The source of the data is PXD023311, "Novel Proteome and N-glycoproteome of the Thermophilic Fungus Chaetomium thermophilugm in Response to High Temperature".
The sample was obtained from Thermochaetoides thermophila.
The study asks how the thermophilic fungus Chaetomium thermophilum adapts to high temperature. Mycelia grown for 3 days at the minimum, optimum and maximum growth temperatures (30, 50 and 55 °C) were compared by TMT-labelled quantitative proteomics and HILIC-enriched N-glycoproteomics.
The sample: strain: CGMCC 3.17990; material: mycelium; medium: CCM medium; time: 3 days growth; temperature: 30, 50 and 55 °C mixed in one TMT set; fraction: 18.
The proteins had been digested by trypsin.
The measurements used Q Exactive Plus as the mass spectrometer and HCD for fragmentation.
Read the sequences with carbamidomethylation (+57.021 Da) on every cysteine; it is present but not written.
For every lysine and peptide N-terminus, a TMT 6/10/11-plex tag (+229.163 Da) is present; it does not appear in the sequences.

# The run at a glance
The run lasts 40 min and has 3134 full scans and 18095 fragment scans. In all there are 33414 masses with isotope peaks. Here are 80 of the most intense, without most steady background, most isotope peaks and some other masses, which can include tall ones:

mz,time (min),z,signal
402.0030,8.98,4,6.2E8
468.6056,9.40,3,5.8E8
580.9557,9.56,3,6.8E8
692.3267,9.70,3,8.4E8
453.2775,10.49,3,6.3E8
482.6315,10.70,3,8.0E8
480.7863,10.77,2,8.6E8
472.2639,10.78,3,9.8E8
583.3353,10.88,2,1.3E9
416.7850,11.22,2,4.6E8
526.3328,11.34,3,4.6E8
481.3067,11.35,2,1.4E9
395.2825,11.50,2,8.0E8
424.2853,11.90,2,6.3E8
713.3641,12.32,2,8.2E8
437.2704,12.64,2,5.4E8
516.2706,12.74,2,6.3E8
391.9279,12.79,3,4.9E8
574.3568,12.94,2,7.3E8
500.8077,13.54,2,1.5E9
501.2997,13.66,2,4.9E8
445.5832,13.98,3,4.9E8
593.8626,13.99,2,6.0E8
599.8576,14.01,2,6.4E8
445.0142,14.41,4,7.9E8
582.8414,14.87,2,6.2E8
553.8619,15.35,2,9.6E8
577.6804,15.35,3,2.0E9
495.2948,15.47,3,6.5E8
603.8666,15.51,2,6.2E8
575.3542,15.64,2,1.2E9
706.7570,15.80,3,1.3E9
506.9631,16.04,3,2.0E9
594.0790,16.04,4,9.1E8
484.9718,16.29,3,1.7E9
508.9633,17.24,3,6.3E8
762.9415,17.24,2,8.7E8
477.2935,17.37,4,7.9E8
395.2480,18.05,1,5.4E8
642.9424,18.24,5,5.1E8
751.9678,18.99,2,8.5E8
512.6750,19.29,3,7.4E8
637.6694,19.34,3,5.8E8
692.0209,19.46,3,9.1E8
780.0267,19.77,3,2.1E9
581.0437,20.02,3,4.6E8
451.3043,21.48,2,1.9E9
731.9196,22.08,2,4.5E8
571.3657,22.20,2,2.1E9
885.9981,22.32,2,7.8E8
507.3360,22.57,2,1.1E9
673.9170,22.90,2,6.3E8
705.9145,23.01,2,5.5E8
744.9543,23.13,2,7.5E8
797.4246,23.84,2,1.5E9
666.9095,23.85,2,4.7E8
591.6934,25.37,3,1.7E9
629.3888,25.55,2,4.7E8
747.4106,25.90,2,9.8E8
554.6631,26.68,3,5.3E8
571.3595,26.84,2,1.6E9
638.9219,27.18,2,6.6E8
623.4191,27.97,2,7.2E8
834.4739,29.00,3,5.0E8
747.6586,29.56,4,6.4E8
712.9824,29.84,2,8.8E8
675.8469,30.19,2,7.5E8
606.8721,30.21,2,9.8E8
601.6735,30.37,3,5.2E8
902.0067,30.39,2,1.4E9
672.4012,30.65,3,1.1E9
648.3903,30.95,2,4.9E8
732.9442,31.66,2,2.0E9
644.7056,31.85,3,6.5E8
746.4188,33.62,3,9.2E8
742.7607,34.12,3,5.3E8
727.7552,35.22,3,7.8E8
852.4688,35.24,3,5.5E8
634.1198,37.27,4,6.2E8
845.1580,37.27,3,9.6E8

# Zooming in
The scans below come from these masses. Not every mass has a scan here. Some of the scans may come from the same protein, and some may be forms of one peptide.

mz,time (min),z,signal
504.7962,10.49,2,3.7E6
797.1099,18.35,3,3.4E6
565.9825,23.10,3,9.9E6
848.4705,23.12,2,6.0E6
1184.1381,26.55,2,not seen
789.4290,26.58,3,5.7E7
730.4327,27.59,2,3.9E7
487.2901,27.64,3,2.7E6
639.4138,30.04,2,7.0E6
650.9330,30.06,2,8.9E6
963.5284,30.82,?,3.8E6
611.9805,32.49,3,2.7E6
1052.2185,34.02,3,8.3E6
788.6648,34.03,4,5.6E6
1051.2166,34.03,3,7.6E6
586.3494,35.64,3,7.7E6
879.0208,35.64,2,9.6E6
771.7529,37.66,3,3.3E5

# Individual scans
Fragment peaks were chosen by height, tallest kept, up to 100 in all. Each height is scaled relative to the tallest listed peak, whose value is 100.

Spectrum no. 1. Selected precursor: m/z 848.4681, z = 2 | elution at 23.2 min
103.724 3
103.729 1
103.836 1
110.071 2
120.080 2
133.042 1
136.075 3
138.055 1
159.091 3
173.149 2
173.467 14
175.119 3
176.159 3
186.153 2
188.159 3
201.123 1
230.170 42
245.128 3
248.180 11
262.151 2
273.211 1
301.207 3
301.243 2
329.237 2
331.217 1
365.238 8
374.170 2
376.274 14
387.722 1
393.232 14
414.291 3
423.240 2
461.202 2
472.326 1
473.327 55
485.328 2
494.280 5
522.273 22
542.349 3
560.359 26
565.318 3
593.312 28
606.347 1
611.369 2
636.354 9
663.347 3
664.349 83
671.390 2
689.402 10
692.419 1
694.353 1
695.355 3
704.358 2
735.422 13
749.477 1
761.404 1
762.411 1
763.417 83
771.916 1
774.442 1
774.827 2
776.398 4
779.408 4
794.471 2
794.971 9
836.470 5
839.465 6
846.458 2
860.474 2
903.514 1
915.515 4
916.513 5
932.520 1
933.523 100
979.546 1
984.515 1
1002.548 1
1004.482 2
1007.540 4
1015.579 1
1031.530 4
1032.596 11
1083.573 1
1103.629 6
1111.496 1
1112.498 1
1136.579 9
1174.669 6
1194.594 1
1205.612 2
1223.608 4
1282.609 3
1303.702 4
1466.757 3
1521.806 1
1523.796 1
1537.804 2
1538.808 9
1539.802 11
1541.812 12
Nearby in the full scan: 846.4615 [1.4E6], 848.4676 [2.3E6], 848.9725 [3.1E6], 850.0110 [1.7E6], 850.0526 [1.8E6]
Top hit: YEAAVPFESPK, 99%
Assigned peaks: Imm-F at 120.080, Imm-Y at 136.075, intact tag at 230.170, PF internal at 245.128, a1 at 365.238, PFE internal at 374.170, y1 at 376.274, b1 at 393.232, PFES internal at 461.202, y2 at 473.327, a2 at 494.280, b2 at 522.273, y3-H2O at 542.349, y3 at 560.359, a3 at 565.318, b3 at 593.312, a4 at 636.354, b4 at 664.349, y4-H2O at 671.390, y4 at 689.402, a5 at 735.422, b5 at 763.417, y5 at 836.470, parent-H2O(2+) at 839.465, b6 at 860.474, y6-H2O at 915.515, y6-H2O M+1 at 916.513, y6 at 933.523, a7 at 979.546, b7 at 1007.540, y7 at 1032.596, y8 at 1103.629, b8 at 1136.579, y9 at 1174.669, b9-H2O at 1205.612, b9 at 1223.608, y10 at 1303.702

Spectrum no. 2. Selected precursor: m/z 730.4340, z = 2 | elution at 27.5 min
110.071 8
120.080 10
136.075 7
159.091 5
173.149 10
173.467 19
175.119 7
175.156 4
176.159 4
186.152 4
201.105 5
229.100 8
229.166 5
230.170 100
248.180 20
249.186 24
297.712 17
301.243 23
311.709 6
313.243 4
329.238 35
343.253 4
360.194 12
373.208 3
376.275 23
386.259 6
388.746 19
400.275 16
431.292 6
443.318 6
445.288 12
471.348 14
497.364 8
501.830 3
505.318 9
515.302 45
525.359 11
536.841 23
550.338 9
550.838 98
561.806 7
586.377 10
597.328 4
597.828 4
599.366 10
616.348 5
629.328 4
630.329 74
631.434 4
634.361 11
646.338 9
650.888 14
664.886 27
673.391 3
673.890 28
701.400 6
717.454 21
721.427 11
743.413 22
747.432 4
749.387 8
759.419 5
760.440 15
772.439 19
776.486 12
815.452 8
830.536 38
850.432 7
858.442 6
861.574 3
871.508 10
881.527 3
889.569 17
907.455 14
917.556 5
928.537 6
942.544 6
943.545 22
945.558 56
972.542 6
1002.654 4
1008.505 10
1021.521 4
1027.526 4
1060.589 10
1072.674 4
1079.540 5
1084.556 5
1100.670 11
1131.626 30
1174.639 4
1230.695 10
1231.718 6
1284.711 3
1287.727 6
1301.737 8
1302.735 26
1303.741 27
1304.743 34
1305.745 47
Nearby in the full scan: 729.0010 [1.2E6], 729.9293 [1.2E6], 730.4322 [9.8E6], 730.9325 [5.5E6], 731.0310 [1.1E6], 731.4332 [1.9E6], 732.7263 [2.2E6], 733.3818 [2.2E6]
Top hit: VADDLKPML, 99%
Assigned peaks: intact tag at 230.170, a1 at 301.243, b1 at 329.238, y3 at 360.194, b2 at 400.275, b3 at 515.302, b6(2+) at 550.838, DLK internal at 586.377, b7(2+) at 599.366, b4 at 630.329, b8(2+) at 664.886, DDLK internal at 701.400, y4 at 717.454, parent-H2O(2+) at 721.427, b5 at 743.413, y5 at 830.536, y6-NH3 at 928.537, y6 at 945.558, y7 at 1060.589, a6 at 1072.674, b6 at 1100.670, y8 at 1131.626

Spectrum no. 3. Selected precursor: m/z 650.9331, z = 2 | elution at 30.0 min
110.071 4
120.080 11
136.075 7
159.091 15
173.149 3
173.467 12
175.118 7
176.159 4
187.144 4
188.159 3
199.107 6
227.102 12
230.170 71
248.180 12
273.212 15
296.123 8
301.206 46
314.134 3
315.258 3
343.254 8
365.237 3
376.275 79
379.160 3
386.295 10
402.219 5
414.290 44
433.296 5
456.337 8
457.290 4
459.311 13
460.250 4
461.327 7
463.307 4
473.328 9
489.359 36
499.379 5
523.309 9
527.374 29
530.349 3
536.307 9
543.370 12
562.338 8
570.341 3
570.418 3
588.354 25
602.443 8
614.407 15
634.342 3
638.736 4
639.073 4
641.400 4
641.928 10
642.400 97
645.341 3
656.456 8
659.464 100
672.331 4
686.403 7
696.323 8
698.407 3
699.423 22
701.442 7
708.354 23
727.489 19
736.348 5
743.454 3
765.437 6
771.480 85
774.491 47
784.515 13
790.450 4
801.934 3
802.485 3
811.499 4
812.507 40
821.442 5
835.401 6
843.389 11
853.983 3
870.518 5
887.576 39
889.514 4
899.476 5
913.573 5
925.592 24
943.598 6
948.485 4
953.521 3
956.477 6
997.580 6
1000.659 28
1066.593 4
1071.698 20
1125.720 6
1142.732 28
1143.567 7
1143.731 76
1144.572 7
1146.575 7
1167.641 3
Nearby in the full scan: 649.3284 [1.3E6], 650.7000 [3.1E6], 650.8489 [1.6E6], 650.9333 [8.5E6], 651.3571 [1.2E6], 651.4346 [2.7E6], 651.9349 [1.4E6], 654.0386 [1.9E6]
Top hit: ALLDGIIK, 99%
Assigned peaks: intact tag at 230.170, a1 at 273.212, b1 at 301.206, y1 at 376.275, a2 at 386.295, b2 at 414.290, y2 at 489.359, a3 at 499.379, b3 at 527.374, y3 at 602.443, a4 at 614.407, parent-H2O(2+) at 641.928, b4 at 642.400, y4 at 659.464, b5 at 699.423, y5 at 774.491, a6 at 784.515, b6 at 812.507, y6 at 887.576, b7 at 925.592, y7 at 1000.659

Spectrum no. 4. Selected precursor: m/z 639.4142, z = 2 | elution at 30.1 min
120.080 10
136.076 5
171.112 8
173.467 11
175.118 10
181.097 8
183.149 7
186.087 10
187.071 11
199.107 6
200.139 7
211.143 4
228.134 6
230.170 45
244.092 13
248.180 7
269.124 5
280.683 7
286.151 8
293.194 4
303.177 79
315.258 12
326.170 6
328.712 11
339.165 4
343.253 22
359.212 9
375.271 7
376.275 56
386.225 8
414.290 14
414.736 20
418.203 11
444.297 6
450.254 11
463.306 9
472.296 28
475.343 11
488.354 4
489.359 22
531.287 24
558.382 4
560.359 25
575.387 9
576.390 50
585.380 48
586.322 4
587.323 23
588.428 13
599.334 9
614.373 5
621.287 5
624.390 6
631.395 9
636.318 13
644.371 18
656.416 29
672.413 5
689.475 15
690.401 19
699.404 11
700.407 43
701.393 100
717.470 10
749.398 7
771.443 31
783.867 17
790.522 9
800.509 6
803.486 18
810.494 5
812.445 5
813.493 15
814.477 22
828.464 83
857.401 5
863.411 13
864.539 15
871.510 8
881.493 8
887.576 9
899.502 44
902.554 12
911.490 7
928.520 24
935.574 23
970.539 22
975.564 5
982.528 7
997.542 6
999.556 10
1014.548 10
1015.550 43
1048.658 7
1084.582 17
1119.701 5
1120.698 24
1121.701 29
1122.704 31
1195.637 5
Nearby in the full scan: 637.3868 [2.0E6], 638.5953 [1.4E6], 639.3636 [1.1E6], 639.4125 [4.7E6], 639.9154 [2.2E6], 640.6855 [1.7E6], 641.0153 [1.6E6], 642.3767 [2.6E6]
Top hit: LLEAFVK, 45% / IIEAFVK, 45% / anything else, 10%
Leucine and isoleucine cannot be told apart here.
Assigned peaks under the best match: Imm-F at 120.080, intact tag at 230.170, a1 at 315.258, b1 at 343.253, y1 at 376.275, y2 at 475.343, b3 at 585.380, b4 at 656.416, b5 at 803.486, b6 at 902.554, y6 at 935.574

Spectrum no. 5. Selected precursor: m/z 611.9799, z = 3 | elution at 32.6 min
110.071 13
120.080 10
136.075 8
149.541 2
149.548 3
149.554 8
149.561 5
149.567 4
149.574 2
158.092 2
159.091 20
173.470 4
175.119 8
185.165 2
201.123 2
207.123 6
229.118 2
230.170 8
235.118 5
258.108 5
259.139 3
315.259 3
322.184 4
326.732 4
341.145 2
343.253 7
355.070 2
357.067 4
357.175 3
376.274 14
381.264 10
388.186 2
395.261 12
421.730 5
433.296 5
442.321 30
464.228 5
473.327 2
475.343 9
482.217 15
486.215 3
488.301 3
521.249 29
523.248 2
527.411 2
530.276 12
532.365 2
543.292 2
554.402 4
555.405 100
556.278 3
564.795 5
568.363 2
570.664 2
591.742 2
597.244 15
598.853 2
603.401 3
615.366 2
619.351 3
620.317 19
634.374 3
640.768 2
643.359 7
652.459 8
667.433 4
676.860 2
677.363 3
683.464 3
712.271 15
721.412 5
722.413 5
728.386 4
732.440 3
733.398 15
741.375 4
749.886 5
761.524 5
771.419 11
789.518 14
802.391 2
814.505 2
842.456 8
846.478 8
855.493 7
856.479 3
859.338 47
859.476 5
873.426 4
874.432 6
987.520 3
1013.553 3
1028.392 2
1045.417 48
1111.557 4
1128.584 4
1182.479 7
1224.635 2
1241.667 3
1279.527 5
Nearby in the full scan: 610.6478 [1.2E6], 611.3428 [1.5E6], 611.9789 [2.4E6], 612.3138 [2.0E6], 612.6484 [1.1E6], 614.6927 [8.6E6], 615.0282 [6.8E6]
Top hit: IVLPHWFDDCFR, 99%
Assigned peaks: Imm-H at 110.071, Imm-F at 120.080, y1-NH3 at 158.092, Imm-W at 159.091, y1 at 175.119, PH-CO internal at 207.123, intact tag at 230.170, PH internal at 235.118, a1 at 315.259, y2 at 322.184, b1 at 343.253, b5(2+) at 395.261, b2 at 442.321, y3 at 482.217, b6(2+) at 488.301, a3 at 527.411, b3 at 555.405, y8(2+) at 591.742, y4 at 597.244, b8(2+) at 619.351, b4 at 652.459, b9(2+) at 676.860, b9(2+) M+1 at 677.363, y5 at 712.271, a5 at 761.524, b5 at 789.518, y6 at 859.338, y7-NH3 at 1028.392, y7 at 1045.417, y8 at 1182.479, y9 at 1279.527
Likely co-fragmented peptide: EEWQAIIEQVK, charge 3, m/z 611.02; its peaks: y1 at 376.274, y2 at 475.343, y3 at 603.401, y4 at 732.440, b4 at 802.391, b5 at 873.426

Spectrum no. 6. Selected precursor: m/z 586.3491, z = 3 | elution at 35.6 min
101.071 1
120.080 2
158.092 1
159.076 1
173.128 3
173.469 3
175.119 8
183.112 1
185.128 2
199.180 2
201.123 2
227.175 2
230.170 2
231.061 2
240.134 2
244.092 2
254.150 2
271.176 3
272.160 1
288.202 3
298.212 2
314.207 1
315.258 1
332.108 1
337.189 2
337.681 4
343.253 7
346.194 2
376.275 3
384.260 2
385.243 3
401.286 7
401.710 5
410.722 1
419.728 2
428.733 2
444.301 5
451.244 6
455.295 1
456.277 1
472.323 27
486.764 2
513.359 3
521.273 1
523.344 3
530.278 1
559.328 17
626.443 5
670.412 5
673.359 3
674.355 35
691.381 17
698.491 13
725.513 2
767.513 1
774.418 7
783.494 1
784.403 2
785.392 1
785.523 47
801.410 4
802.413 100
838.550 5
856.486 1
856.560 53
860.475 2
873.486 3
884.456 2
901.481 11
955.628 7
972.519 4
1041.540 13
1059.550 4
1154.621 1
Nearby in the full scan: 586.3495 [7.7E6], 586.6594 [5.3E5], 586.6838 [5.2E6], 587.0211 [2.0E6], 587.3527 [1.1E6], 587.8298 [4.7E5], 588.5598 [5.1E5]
Top hit: ITDDQVASLIAILR, 99%
Assigned peaks: Imm-Q at 101.071, y1-NH3 at 158.092, AS internal at 159.076, SL-CO internal at 173.128, y1 at 175.119, SL-H2O internal at 183.112, IA internal at 185.128, LI-CO internal at 199.180, SL internal at 201.123, LI internal at 227.175, intact tag at 230.170, DD internal at 231.061, DQ internal at 244.092, ASL-H2O internal at 254.150, y2-NH3 at 271.176, ASL internal at 272.160, y2 at 288.202, LIA internal at 298.212, SLI internal at 314.207, a1 at 315.258, TDD internal at 332.108, b1 at 343.253, y3-NH3 at 384.260, ASLI internal at 385.243, y3 at 401.286, b2 at 444.301, y4-NH3 at 455.295, y4 at 472.323, b3 at 559.328, b4 at 674.355, y6 at 698.491, y7-H2O at 767.513, a5 at 774.418, b5-H2O at 784.403, b5-NH3 at 785.392, y7 at 785.523, b5 at 802.413, y8-H2O at 838.550, y8 at 856.560, a6 at 873.486, b6-NH3 at 884.456, b6 at 901.481, y9 at 955.628, b7 at 972.519, b8-H2O at 1041.540, b8 at 1059.550, b9-H2O at 1154.621

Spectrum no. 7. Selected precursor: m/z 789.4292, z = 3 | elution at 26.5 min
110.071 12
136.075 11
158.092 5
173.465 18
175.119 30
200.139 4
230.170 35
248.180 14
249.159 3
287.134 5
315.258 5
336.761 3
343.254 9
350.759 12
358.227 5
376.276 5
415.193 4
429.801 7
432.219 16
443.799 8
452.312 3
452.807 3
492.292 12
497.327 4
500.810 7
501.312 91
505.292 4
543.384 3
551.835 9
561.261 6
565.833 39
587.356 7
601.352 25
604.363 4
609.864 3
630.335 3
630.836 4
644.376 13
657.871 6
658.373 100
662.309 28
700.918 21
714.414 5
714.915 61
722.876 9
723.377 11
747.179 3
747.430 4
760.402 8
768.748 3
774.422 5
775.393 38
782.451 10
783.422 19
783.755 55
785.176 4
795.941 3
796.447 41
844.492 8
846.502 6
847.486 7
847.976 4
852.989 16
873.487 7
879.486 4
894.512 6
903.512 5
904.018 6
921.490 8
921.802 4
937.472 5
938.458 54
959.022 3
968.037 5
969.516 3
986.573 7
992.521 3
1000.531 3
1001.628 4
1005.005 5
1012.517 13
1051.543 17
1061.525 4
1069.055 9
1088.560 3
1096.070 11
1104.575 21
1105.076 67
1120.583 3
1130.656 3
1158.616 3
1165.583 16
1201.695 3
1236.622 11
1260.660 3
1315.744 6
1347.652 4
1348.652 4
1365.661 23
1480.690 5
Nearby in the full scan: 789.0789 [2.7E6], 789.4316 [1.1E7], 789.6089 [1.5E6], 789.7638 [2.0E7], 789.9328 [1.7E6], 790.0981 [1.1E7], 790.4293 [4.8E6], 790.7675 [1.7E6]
Top hit: LKWDEANLYLTEQER, 99%
Assigned peaks: Imm-Y at 136.075, y1-NH3 at 158.092, y1 at 175.119, intact tag at 230.170, y2-NH3 at 287.134, a1 at 315.258, b1 at 343.254, b2(2+) at 350.759, y3-NH3 at 415.193, y3 at 432.219, b3(2+) at 443.799, b4(2+) at 501.312, y4 at 561.261, b5(2+) at 565.833, b6(2+) at 601.352, b7(2+) at 658.373, y5 at 662.309, b8(2+) at 714.915, y6 at 775.393, parent-H2O(3+) at 783.422, parent-NH3(3+) at 783.755, b9(2+) at 796.447, b10(2+) at 852.989, b11-H2O(2+) at 894.512, b11(2+) at 903.512, b11(2+) M+1 at 904.018, y7 at 938.458, b12-H2O(2+) at 959.022, b12(2+) at 968.037, y14(2+) at 1012.517, y8 at 1051.543, b5 at 1130.656, y9 at 1165.583, b6 at 1201.695, y10 at 1236.622, b7 at 1315.744, y11-H2O at 1347.652, y11-H2O M+1 at 1348.652, y11 at 1365.661, y12 at 1480.690

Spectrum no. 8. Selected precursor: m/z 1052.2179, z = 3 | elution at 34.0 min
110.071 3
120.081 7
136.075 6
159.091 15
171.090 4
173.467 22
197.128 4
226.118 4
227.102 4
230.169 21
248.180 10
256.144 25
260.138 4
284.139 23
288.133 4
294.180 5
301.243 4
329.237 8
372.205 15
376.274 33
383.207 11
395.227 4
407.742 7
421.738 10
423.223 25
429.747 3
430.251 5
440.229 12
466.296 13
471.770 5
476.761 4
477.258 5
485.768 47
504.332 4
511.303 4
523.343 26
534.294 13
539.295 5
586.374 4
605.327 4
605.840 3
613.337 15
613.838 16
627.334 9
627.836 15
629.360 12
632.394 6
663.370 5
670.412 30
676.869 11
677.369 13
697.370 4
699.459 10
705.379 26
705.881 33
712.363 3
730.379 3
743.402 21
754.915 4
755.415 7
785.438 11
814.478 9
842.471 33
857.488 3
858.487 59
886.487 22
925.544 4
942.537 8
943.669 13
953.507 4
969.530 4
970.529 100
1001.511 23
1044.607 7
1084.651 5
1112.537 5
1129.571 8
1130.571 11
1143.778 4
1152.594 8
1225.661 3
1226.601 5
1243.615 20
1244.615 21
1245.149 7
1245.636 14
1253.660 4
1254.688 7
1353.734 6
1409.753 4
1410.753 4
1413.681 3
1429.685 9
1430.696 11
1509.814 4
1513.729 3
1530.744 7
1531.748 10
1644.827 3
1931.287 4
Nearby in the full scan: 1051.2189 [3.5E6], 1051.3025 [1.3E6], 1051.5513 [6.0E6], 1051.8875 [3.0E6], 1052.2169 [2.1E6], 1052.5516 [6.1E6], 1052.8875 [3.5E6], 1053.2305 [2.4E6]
Top hit: VHYNVQPWVGVLTWNQDTDFFK selected as M+3, 99%
Assigned peaks: Imm-H at 110.071, Imm-F at 120.081, Imm-Y at 136.075, Imm-W at 159.091, QP internal at 226.118, intact tag at 230.169, PW-CO internal at 256.144, TW-CO internal at 260.138, PW internal at 284.139, TW internal at 288.133, a1 at 301.243, b1 at 329.237, b4(2+) at 372.205, y1 at 376.274, PWV internal at 383.207, b5(2+) at 421.738, PWVG internal at 440.229, b2 at 466.296, b6-H2O(2+) at 476.761, b6-NH3(2+) at 477.258, b6(2+) at 485.768, y2 at 523.343, b7(2+) at 534.294, PWVGV internal at 539.295, b8(2+) at 627.334, b8(2+) M+1 at 627.836, b3 at 629.360, y3 at 670.412, b9(2+) at 676.869, b9(2+) M+1 at 677.369, b10(2+) at 705.379, b10(2+) M+1 at 705.881, b4 at 743.402, b11(2+) at 754.915, b11(2+) M+1 at 755.415, y4 at 785.438, a5 at 814.478, b5 at 842.471, y5 at 886.487, a6 at 942.537, b6-NH3 at 953.507, b6 at 970.529, y6 at 1001.511, y7-NH3 at 1112.537, y7 at 1129.571, y7 M+1 at 1130.571, a8 at 1225.661, y8 at 1243.615, y8 M+1 at 1244.615, b8 at 1253.660, b10 at 1409.753, b10 M+1 at 1410.753, y9 at 1429.685, y9 M+1 at 1430.696, y10 at 1530.744, y10 M+1 at 1531.748

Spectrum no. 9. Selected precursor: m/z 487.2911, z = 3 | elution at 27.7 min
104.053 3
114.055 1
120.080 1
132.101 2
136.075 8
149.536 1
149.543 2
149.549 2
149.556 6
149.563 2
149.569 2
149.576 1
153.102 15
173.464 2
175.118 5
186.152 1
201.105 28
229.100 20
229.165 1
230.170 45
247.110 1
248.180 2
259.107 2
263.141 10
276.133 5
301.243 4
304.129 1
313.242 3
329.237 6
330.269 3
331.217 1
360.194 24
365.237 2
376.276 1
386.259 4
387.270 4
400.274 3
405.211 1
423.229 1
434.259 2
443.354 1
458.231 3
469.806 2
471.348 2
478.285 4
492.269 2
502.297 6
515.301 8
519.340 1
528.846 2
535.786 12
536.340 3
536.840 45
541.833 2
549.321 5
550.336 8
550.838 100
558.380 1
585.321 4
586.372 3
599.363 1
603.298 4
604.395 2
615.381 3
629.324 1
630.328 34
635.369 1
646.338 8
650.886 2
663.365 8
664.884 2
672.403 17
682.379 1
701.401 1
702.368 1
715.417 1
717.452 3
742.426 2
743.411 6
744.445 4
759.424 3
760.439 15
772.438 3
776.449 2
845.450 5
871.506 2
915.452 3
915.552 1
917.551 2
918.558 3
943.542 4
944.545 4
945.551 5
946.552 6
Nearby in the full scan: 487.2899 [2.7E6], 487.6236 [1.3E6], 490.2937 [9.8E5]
Same neutral mass as scan 2, at another charge and at about the same time. The peaks in common include that scan's b3, b4, b5, b6(2+), b7(2+), b8(2+), y3 and y4.
Top hit: VADDLKPML, 99%
Assigned peaks: Imm-M at 104.053, y1 at 132.101, intact tag at 230.170, y2 at 263.141, a1 at 301.243, b1 at 329.237, y3 at 360.194, b2 at 400.274, b3 at 515.301, b6-H2O(2+) at 541.833, b6(2+) at 550.838, DLK internal at 586.372, b7(2+) at 599.363, b4 at 630.328, b8(2+) at 664.884, DDLK internal at 701.401, a5 at 715.417, y4 at 717.452, b5 at 743.411

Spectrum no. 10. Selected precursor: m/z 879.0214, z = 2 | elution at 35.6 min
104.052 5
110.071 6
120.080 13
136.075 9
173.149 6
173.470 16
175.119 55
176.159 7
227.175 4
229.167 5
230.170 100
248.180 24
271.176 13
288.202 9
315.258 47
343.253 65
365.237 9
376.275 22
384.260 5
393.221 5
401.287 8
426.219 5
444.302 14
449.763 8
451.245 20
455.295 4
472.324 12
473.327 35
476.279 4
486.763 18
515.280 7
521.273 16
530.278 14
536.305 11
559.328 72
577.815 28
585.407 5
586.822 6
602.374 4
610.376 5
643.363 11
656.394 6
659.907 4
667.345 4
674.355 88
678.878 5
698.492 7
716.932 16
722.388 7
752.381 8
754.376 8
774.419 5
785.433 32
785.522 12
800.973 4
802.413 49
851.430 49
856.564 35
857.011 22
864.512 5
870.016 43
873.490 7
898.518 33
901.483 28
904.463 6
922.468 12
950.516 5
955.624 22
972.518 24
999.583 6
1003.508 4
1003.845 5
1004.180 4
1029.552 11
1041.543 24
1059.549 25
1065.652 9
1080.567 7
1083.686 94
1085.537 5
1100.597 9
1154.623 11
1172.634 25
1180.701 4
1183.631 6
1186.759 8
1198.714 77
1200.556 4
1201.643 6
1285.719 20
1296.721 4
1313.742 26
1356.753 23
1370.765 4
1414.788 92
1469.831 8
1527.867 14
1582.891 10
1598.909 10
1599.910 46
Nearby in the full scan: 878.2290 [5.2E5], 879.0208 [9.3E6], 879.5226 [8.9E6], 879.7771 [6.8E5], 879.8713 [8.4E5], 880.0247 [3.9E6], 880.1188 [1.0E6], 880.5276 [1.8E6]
The same neutral mass as scan 6, at another charge and at about the same time. Shared peaks include that scan's y1, y2, y3, y4, y6, y7, y8 and y9.
Top hit: ITDDQVASLIAILR, 99%
Assigned peaks: y1 at 175.119, LI internal at 227.175, intact tag at 230.170, y2-NH3 at 271.176, y2 at 288.202, a1 at 315.258, b1 at 343.253, y3-NH3 at 384.260, y3 at 401.287, b2 at 444.302, y4-NH3 at 455.295, y4 at 472.324, b3 at 559.328, y5 at 585.407, b4 at 674.355, y6 at 698.492, a5 at 774.419, y7 at 785.522, b5 at 802.413, y8 at 856.564, parent-H2O(2+) at 870.016, a6 at 873.490, b6 at 901.483, y9 at 955.624, b7 at 972.518, b8-H2O at 1041.543, b8 at 1059.549, y10 at 1083.686, b9-H2O at 1154.623, b9 at 1172.634, y11-H2O at 1180.701, y11 at 1198.714, b10 at 1285.719, y12-NH3 at 1296.721, y12 at 1313.742, b11 at 1356.753, y13 at 1414.788, b12 at 1469.831

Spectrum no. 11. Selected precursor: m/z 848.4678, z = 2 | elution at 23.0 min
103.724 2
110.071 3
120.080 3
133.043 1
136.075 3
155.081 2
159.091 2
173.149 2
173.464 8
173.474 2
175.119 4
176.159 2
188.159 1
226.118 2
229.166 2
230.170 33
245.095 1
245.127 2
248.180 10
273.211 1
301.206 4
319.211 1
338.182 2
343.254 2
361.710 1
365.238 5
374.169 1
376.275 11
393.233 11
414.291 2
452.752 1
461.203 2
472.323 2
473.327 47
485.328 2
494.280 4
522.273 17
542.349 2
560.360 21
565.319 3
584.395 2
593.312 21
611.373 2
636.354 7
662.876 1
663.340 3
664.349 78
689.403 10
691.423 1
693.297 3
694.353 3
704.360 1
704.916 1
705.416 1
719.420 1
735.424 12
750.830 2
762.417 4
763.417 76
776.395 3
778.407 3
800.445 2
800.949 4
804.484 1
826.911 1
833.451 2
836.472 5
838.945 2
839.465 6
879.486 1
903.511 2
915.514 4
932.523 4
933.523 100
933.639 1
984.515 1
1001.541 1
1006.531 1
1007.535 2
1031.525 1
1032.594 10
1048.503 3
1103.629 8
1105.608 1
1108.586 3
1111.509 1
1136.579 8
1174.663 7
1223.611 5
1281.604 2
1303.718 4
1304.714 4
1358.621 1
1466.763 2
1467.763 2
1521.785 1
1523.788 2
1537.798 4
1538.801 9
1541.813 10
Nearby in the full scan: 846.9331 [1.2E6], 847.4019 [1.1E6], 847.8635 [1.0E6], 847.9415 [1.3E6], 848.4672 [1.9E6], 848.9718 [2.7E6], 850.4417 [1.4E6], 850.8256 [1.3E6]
The same precursor as scan 1 and at about the same time. Recurring here: scan 1's y3, y4, y5, y6, y7, y8, y9 and y10.
Top hit: YEAAVPFESPK, 99%
Assigned peaks: Imm-F at 120.080, Imm-Y at 136.075, intact tag at 230.170, PF internal at 245.127, a1 at 365.238, PFE internal at 374.169, y1 at 376.275, b1 at 393.233, PFES internal at 461.203, y2 at 473.327, a2 at 494.280, b2 at 522.273, y3-H2O at 542.349, y3 at 560.360, a3 at 565.319, b3 at 593.312, a4 at 636.354, b4 at 664.349, y4 at 689.403, a5 at 735.424, b5 at 763.417, y5 at 836.472, parent-H2O(2+) at 839.465, y6-H2O at 915.514, y6 at 933.523, b7 at 1007.535, y7 at 1032.594, y8 at 1103.629, a8 at 1108.586, b8 at 1136.579, y9 at 1174.663, b9 at 1223.611, y10 at 1303.718, y10 M+1 at 1304.714

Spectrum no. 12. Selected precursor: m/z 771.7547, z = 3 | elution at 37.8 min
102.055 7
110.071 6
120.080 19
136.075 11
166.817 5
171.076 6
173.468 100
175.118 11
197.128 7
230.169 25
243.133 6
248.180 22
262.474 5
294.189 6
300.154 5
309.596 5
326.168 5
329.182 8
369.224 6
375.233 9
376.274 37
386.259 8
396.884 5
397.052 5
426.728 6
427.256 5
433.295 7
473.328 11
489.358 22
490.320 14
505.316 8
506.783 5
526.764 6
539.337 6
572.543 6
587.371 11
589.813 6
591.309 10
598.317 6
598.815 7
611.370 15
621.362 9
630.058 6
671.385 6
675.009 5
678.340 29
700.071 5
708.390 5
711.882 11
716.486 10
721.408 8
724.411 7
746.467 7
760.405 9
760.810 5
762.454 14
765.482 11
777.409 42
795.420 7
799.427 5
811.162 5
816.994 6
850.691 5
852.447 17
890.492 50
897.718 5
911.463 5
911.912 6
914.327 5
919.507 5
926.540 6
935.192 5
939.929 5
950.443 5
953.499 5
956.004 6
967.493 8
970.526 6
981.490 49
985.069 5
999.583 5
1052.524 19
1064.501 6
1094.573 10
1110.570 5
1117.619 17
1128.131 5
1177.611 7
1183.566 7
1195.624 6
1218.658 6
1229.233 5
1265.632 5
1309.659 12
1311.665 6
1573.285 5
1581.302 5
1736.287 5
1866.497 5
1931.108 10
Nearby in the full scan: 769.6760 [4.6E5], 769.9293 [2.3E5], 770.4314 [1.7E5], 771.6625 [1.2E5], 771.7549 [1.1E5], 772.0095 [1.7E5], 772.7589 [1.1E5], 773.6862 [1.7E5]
Top hit: GVSTFMAEMLETANILK, 85% / anything else, 15%
Assigned peaks: Imm-E at 102.055, Imm-F at 120.080, intact tag at 230.169, y1 at 376.274, b2 at 386.259, y2 at 489.358, y4 at 716.486, b5 at 721.408, b6 at 852.447, b8 at 1052.524, b9 at 1183.566
Likely co-fragmented peptide: FLMSSGELTNILVSTDVTR, charge 3, m/z 771.42; its peaks: y1 at 175.118, y3 at 375.233, b2 at 490.320, y5 at 591.309, b3 at 621.362, y6 at 678.340, b4 at 708.390, y7 at 777.409, b5 at 795.420, y8 at 890.492, b7 at 981.490, b8 at 1094.573, y10 at 1117.619, b9 at 1195.624, y11 at 1218.658, b10 at 1309.659

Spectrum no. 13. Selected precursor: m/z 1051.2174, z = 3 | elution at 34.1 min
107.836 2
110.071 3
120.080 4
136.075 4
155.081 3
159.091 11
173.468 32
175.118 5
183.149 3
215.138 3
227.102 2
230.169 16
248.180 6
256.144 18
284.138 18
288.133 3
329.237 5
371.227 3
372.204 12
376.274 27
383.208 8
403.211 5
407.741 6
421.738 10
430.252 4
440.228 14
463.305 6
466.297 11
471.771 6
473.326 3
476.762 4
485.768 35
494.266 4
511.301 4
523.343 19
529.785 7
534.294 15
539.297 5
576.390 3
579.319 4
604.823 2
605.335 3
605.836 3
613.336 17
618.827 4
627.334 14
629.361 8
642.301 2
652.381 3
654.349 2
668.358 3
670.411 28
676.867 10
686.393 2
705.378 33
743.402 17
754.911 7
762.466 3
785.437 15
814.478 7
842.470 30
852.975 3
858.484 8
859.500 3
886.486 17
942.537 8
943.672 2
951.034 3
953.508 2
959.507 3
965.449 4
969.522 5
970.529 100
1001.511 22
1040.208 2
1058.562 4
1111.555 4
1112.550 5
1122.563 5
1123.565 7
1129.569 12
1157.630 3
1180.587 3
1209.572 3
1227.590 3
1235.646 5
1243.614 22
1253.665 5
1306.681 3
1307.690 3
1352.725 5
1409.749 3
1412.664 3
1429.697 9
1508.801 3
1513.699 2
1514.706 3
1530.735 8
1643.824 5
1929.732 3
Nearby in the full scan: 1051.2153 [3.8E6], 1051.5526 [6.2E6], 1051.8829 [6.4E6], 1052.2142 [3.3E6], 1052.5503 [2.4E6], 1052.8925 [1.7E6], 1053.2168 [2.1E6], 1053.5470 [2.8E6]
Top hit: VHYNVQPWVGVLTWNQDTDFFK, 99%
Assigned peaks: Imm-H at 110.071, Imm-F at 120.080, Imm-Y at 136.075, Imm-W at 159.091, LT internal at 215.138, intact tag at 230.169, PW-CO internal at 256.144, PW internal at 284.138, TW internal at 288.133, b1 at 329.237, GVLT internal at 371.227, b4(2+) at 372.204, y1 at 376.274, PWV internal at 383.208, b5(2+) at 421.738, PWVG internal at 440.228, b2 at 466.297, b6-H2O(2+) at 476.762, b6(2+) at 485.768, y2 at 523.343, b7(2+) at 534.294, PWVGV internal at 539.297, b8(2+) at 627.334, b3 at 629.361, PWVGVL internal at 652.381, b9-NH3(2+) at 668.358, y3 at 670.411, b9(2+) at 676.867, b10(2+) at 705.378, b4 at 743.402, b11(2+) at 754.911, y4 at 785.437, a5 at 814.478, b5 at 842.470, b13-H2O(2+) at 852.975, y5 at 886.486, a6 at 942.537, b6-NH3 at 953.508, b6 at 970.529, y6 at 1001.511, y7-H2O at 1111.555, y7-NH3 at 1112.550, y7 at 1129.569, b8-H2O at 1235.646, y8 at 1243.614, b8 at 1253.665, b9 at 1352.725, b10 at 1409.749, y9-NH3 at 1412.664, y9 at 1429.697, y10-NH3 at 1513.699, y10-NH3 M+1 at 1514.706, y10 at 1530.735, y11 at 1643.824

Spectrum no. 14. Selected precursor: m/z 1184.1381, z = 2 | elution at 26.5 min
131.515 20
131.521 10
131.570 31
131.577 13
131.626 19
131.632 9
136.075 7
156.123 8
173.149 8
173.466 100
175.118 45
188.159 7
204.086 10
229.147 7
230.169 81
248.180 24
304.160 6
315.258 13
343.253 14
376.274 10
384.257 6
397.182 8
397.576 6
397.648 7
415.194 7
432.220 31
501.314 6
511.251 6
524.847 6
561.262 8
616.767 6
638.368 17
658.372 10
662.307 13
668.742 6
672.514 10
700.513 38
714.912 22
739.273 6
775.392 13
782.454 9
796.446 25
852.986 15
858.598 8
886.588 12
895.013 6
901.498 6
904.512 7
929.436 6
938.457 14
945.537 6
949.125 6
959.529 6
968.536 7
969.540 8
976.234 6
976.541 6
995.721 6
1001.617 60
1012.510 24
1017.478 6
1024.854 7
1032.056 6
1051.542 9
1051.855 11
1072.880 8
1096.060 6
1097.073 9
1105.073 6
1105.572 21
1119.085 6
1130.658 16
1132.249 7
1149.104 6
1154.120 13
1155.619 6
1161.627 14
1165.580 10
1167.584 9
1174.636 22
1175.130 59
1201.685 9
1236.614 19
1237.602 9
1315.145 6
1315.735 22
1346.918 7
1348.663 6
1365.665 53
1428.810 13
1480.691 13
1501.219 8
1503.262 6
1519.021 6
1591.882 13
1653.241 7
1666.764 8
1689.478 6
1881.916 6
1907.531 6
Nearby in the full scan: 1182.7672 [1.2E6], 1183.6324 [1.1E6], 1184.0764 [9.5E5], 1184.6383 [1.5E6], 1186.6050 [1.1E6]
Top hit: LKWDEANLYLTEQER selected as M+1, 99%
Assigned peaks: Imm-Y at 136.075, y1 at 175.118, intact tag at 230.169, y2 at 304.160, a1 at 315.258, b1 at 343.253, y3-NH3 at 415.194, y3 at 432.220, y4 at 561.262, b7(2+) at 658.372, y5 at 662.307, a2 at 672.514, b2 at 700.513, b8(2+) at 714.912, y6 at 775.392, b9(2+) at 796.446, b10(2+) at 852.986, a3 at 858.598, b3 at 886.588, y7 at 938.457, b12-NH3(2+) at 959.529, b4 at 1001.617, y14(2+) at 1012.510, b13(2+) at 1032.056, y8 at 1051.542, b5 at 1130.658, y9 at 1165.580, parent-H2O(2+) at 1174.636, parent-NH3(2+) at 1175.130, b6 at 1201.685, y10 at 1236.614, b7 at 1315.735, y11 at 1365.665, b8 at 1428.810, y12 at 1480.691, b9 at 1591.882, y13 at 1666.764

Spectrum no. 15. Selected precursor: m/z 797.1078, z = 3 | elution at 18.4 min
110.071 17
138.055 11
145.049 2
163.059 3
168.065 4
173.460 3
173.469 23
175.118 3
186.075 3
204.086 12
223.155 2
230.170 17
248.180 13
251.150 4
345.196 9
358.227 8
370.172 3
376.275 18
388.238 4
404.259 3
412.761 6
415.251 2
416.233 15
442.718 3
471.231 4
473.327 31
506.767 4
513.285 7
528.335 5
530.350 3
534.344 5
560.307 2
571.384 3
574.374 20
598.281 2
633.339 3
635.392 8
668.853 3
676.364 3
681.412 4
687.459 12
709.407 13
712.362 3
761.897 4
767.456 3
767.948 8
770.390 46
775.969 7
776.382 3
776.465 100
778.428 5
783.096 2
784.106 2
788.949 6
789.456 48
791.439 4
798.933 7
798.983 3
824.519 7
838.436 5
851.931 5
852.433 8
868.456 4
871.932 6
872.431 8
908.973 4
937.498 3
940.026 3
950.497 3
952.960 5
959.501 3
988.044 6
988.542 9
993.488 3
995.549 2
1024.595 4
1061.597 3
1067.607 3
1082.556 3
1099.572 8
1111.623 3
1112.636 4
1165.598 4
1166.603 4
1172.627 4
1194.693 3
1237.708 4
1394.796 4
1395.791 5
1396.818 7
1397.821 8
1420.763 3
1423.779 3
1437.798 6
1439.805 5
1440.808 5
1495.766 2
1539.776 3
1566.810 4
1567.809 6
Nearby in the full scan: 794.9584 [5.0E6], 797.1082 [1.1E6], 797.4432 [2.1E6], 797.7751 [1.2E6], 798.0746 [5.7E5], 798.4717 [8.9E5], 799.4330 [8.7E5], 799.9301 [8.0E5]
Top hit: DAPPVSPTGNIDTAHLTPK, 99%
Assigned peaks: Imm-H at 110.071, intact tag at 230.170, b1 at 345.196, PTGN internal at 370.172, y1 at 376.275, a2 at 388.238, y5(2+) at 412.761, b2 at 416.233, y2 at 473.327, b3 at 513.285, y3 at 574.374, PTGNID internal at 598.281, a5 at 681.412, y4 at 687.459, b5 at 709.407, b6-H2O at 778.428, y5 at 824.519, b15(2+) at 851.931, b15(2+) M+1 at 852.433, y8 at 1111.623, y8 M+1 at 1112.636, b10 at 1165.598, b10 M+1 at 1166.603

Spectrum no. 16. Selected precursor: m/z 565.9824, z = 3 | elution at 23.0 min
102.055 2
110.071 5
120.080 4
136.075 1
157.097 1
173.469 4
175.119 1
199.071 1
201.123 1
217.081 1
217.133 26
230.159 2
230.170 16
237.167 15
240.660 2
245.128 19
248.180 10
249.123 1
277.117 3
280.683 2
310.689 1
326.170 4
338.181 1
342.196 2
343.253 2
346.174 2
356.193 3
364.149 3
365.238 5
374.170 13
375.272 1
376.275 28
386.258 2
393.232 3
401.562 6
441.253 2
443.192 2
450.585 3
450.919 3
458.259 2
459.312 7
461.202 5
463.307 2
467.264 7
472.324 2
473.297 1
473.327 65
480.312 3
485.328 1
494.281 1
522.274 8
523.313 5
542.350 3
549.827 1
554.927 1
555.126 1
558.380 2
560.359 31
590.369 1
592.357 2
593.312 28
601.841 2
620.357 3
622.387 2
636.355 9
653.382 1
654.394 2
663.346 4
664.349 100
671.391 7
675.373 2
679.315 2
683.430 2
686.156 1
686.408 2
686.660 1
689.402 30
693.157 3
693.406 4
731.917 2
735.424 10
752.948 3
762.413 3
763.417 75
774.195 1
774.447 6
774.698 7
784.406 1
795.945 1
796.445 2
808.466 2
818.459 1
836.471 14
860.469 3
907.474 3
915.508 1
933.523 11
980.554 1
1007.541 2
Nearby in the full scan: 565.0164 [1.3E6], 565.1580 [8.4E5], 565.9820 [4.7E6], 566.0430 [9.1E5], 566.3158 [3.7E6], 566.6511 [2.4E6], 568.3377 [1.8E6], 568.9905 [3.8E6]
Same neutral mass as scan 1, in a different charge state and at about the same time. The peaks in common include that scan's b6, b7, y1, y2, y3, y4, y5 and y6.
Top hit: YEAAVPFESPK, 99%
Assigned peaks: Imm-E at 102.055, Imm-F at 120.080, Imm-Y at 136.075, ES-H2O internal at 199.071, ES internal at 217.081, PF-CO internal at 217.133, intact tag at 230.170, y2(2+) at 237.167, PF internal at 245.128, FE-CO internal at 249.123, FE internal at 277.117, y3(2+) at 280.683, FES internal at 364.149, a1 at 365.238, PFE internal at 374.170, y1 at 376.275, b1 at 393.232, y6-H2O(2+) at 458.259, PFES internal at 461.202, y6(2+) at 467.264, y2 at 473.327, a2 at 494.281, b2 at 522.274, y3-H2O at 542.350, y3 at 560.359, b3 at 593.312, a4 at 636.355, b4 at 664.349, y4-H2O at 671.391, y4 at 689.402, a5 at 735.424, b5 at 763.417, y5-H2O at 818.459, y5 at 836.471, b6 at 860.469, y6-H2O at 915.508, y6 at 933.523, b7 at 1007.541

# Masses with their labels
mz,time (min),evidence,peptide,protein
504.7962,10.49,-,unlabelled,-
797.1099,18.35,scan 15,DAPPVSPTGNIDTAHLTPK,Glc8 protein (G0SD23)
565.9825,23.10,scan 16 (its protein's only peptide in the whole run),YEAAVPFESPK,Uncharacterized protein (G0SF96) (rests on one peptide)
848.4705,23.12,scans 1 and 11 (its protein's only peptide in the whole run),YEAAVPFESPK,Uncharacterized protein (G0SF96) (rests on one peptide)
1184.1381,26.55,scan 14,LKWDEANLYLTEQER selected as M+1,Glc8 protein (G0SD23)
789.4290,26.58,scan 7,LKWDEANLYLTEQER,Glc8 protein (G0SD23)
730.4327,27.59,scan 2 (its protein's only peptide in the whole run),VADDLKPML,Succinyl-CoA:3-ketoacid-coenzyme A transferase (G0S2K1) (rests on one peptide)
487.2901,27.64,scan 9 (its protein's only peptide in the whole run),VADDLKPML,Succinyl-CoA:3-ketoacid-coenzyme A transferase (G0S2K1) (rests on one peptide)
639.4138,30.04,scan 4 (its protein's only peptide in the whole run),LLEAFVK (I or L uncertain),Putative DNA repair and recombination protein (G0SFL6) (rests on one peptide)
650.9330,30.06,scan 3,ALLDGIIK,TOG domain-containing protein (G0S5U1)
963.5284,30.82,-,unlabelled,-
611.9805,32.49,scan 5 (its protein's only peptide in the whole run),IVLPHWFDDCFR,BRCT domain-containing protein (G0S8X0) (rests on one peptide)
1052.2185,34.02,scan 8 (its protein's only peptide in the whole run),VHYNVQPWVGVLTWNQDTDFFK selected as M+3,Signal peptidase subunit 3 (G0S7R1) (rests on one peptide)
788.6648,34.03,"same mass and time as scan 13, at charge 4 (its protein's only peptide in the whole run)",VHYNVQPWVGVLTWNQDTDFFK,Signal peptidase subunit 3 (G0S7R1) (rests on one peptide)
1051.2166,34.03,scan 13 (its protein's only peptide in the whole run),VHYNVQPWVGVLTWNQDTDFFK,Signal peptidase subunit 3 (G0S7R1) (rests on one peptide)
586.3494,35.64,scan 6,ITDDQVASLIAILR,TOG domain-containing protein (G0S5U1)
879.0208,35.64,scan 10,ITDDQVASLIAILR,TOG domain-containing protein (G0S5U1)
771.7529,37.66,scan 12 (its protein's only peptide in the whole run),GVSTFMAEMLETANILK,DNA mismatch repair protein msh2-like protein (G0S2B1) (rests on one peptide)

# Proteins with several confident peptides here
- Scans 3, 6 and 10: 2 peptides of TOG domain-containing protein (CTHT_0033610, G0S5U1, Chaetomium thermophilum). These scans cover residues 5-18 and 334-341 of its 976 residues.
- Scans 7, 14 and 15: 2 peptides of Glc8 protein (CTHT_0050510, G0SD23, Chaetomium thermophilum). These scans cover residues 31-49 and 101-115 of its 279 residues.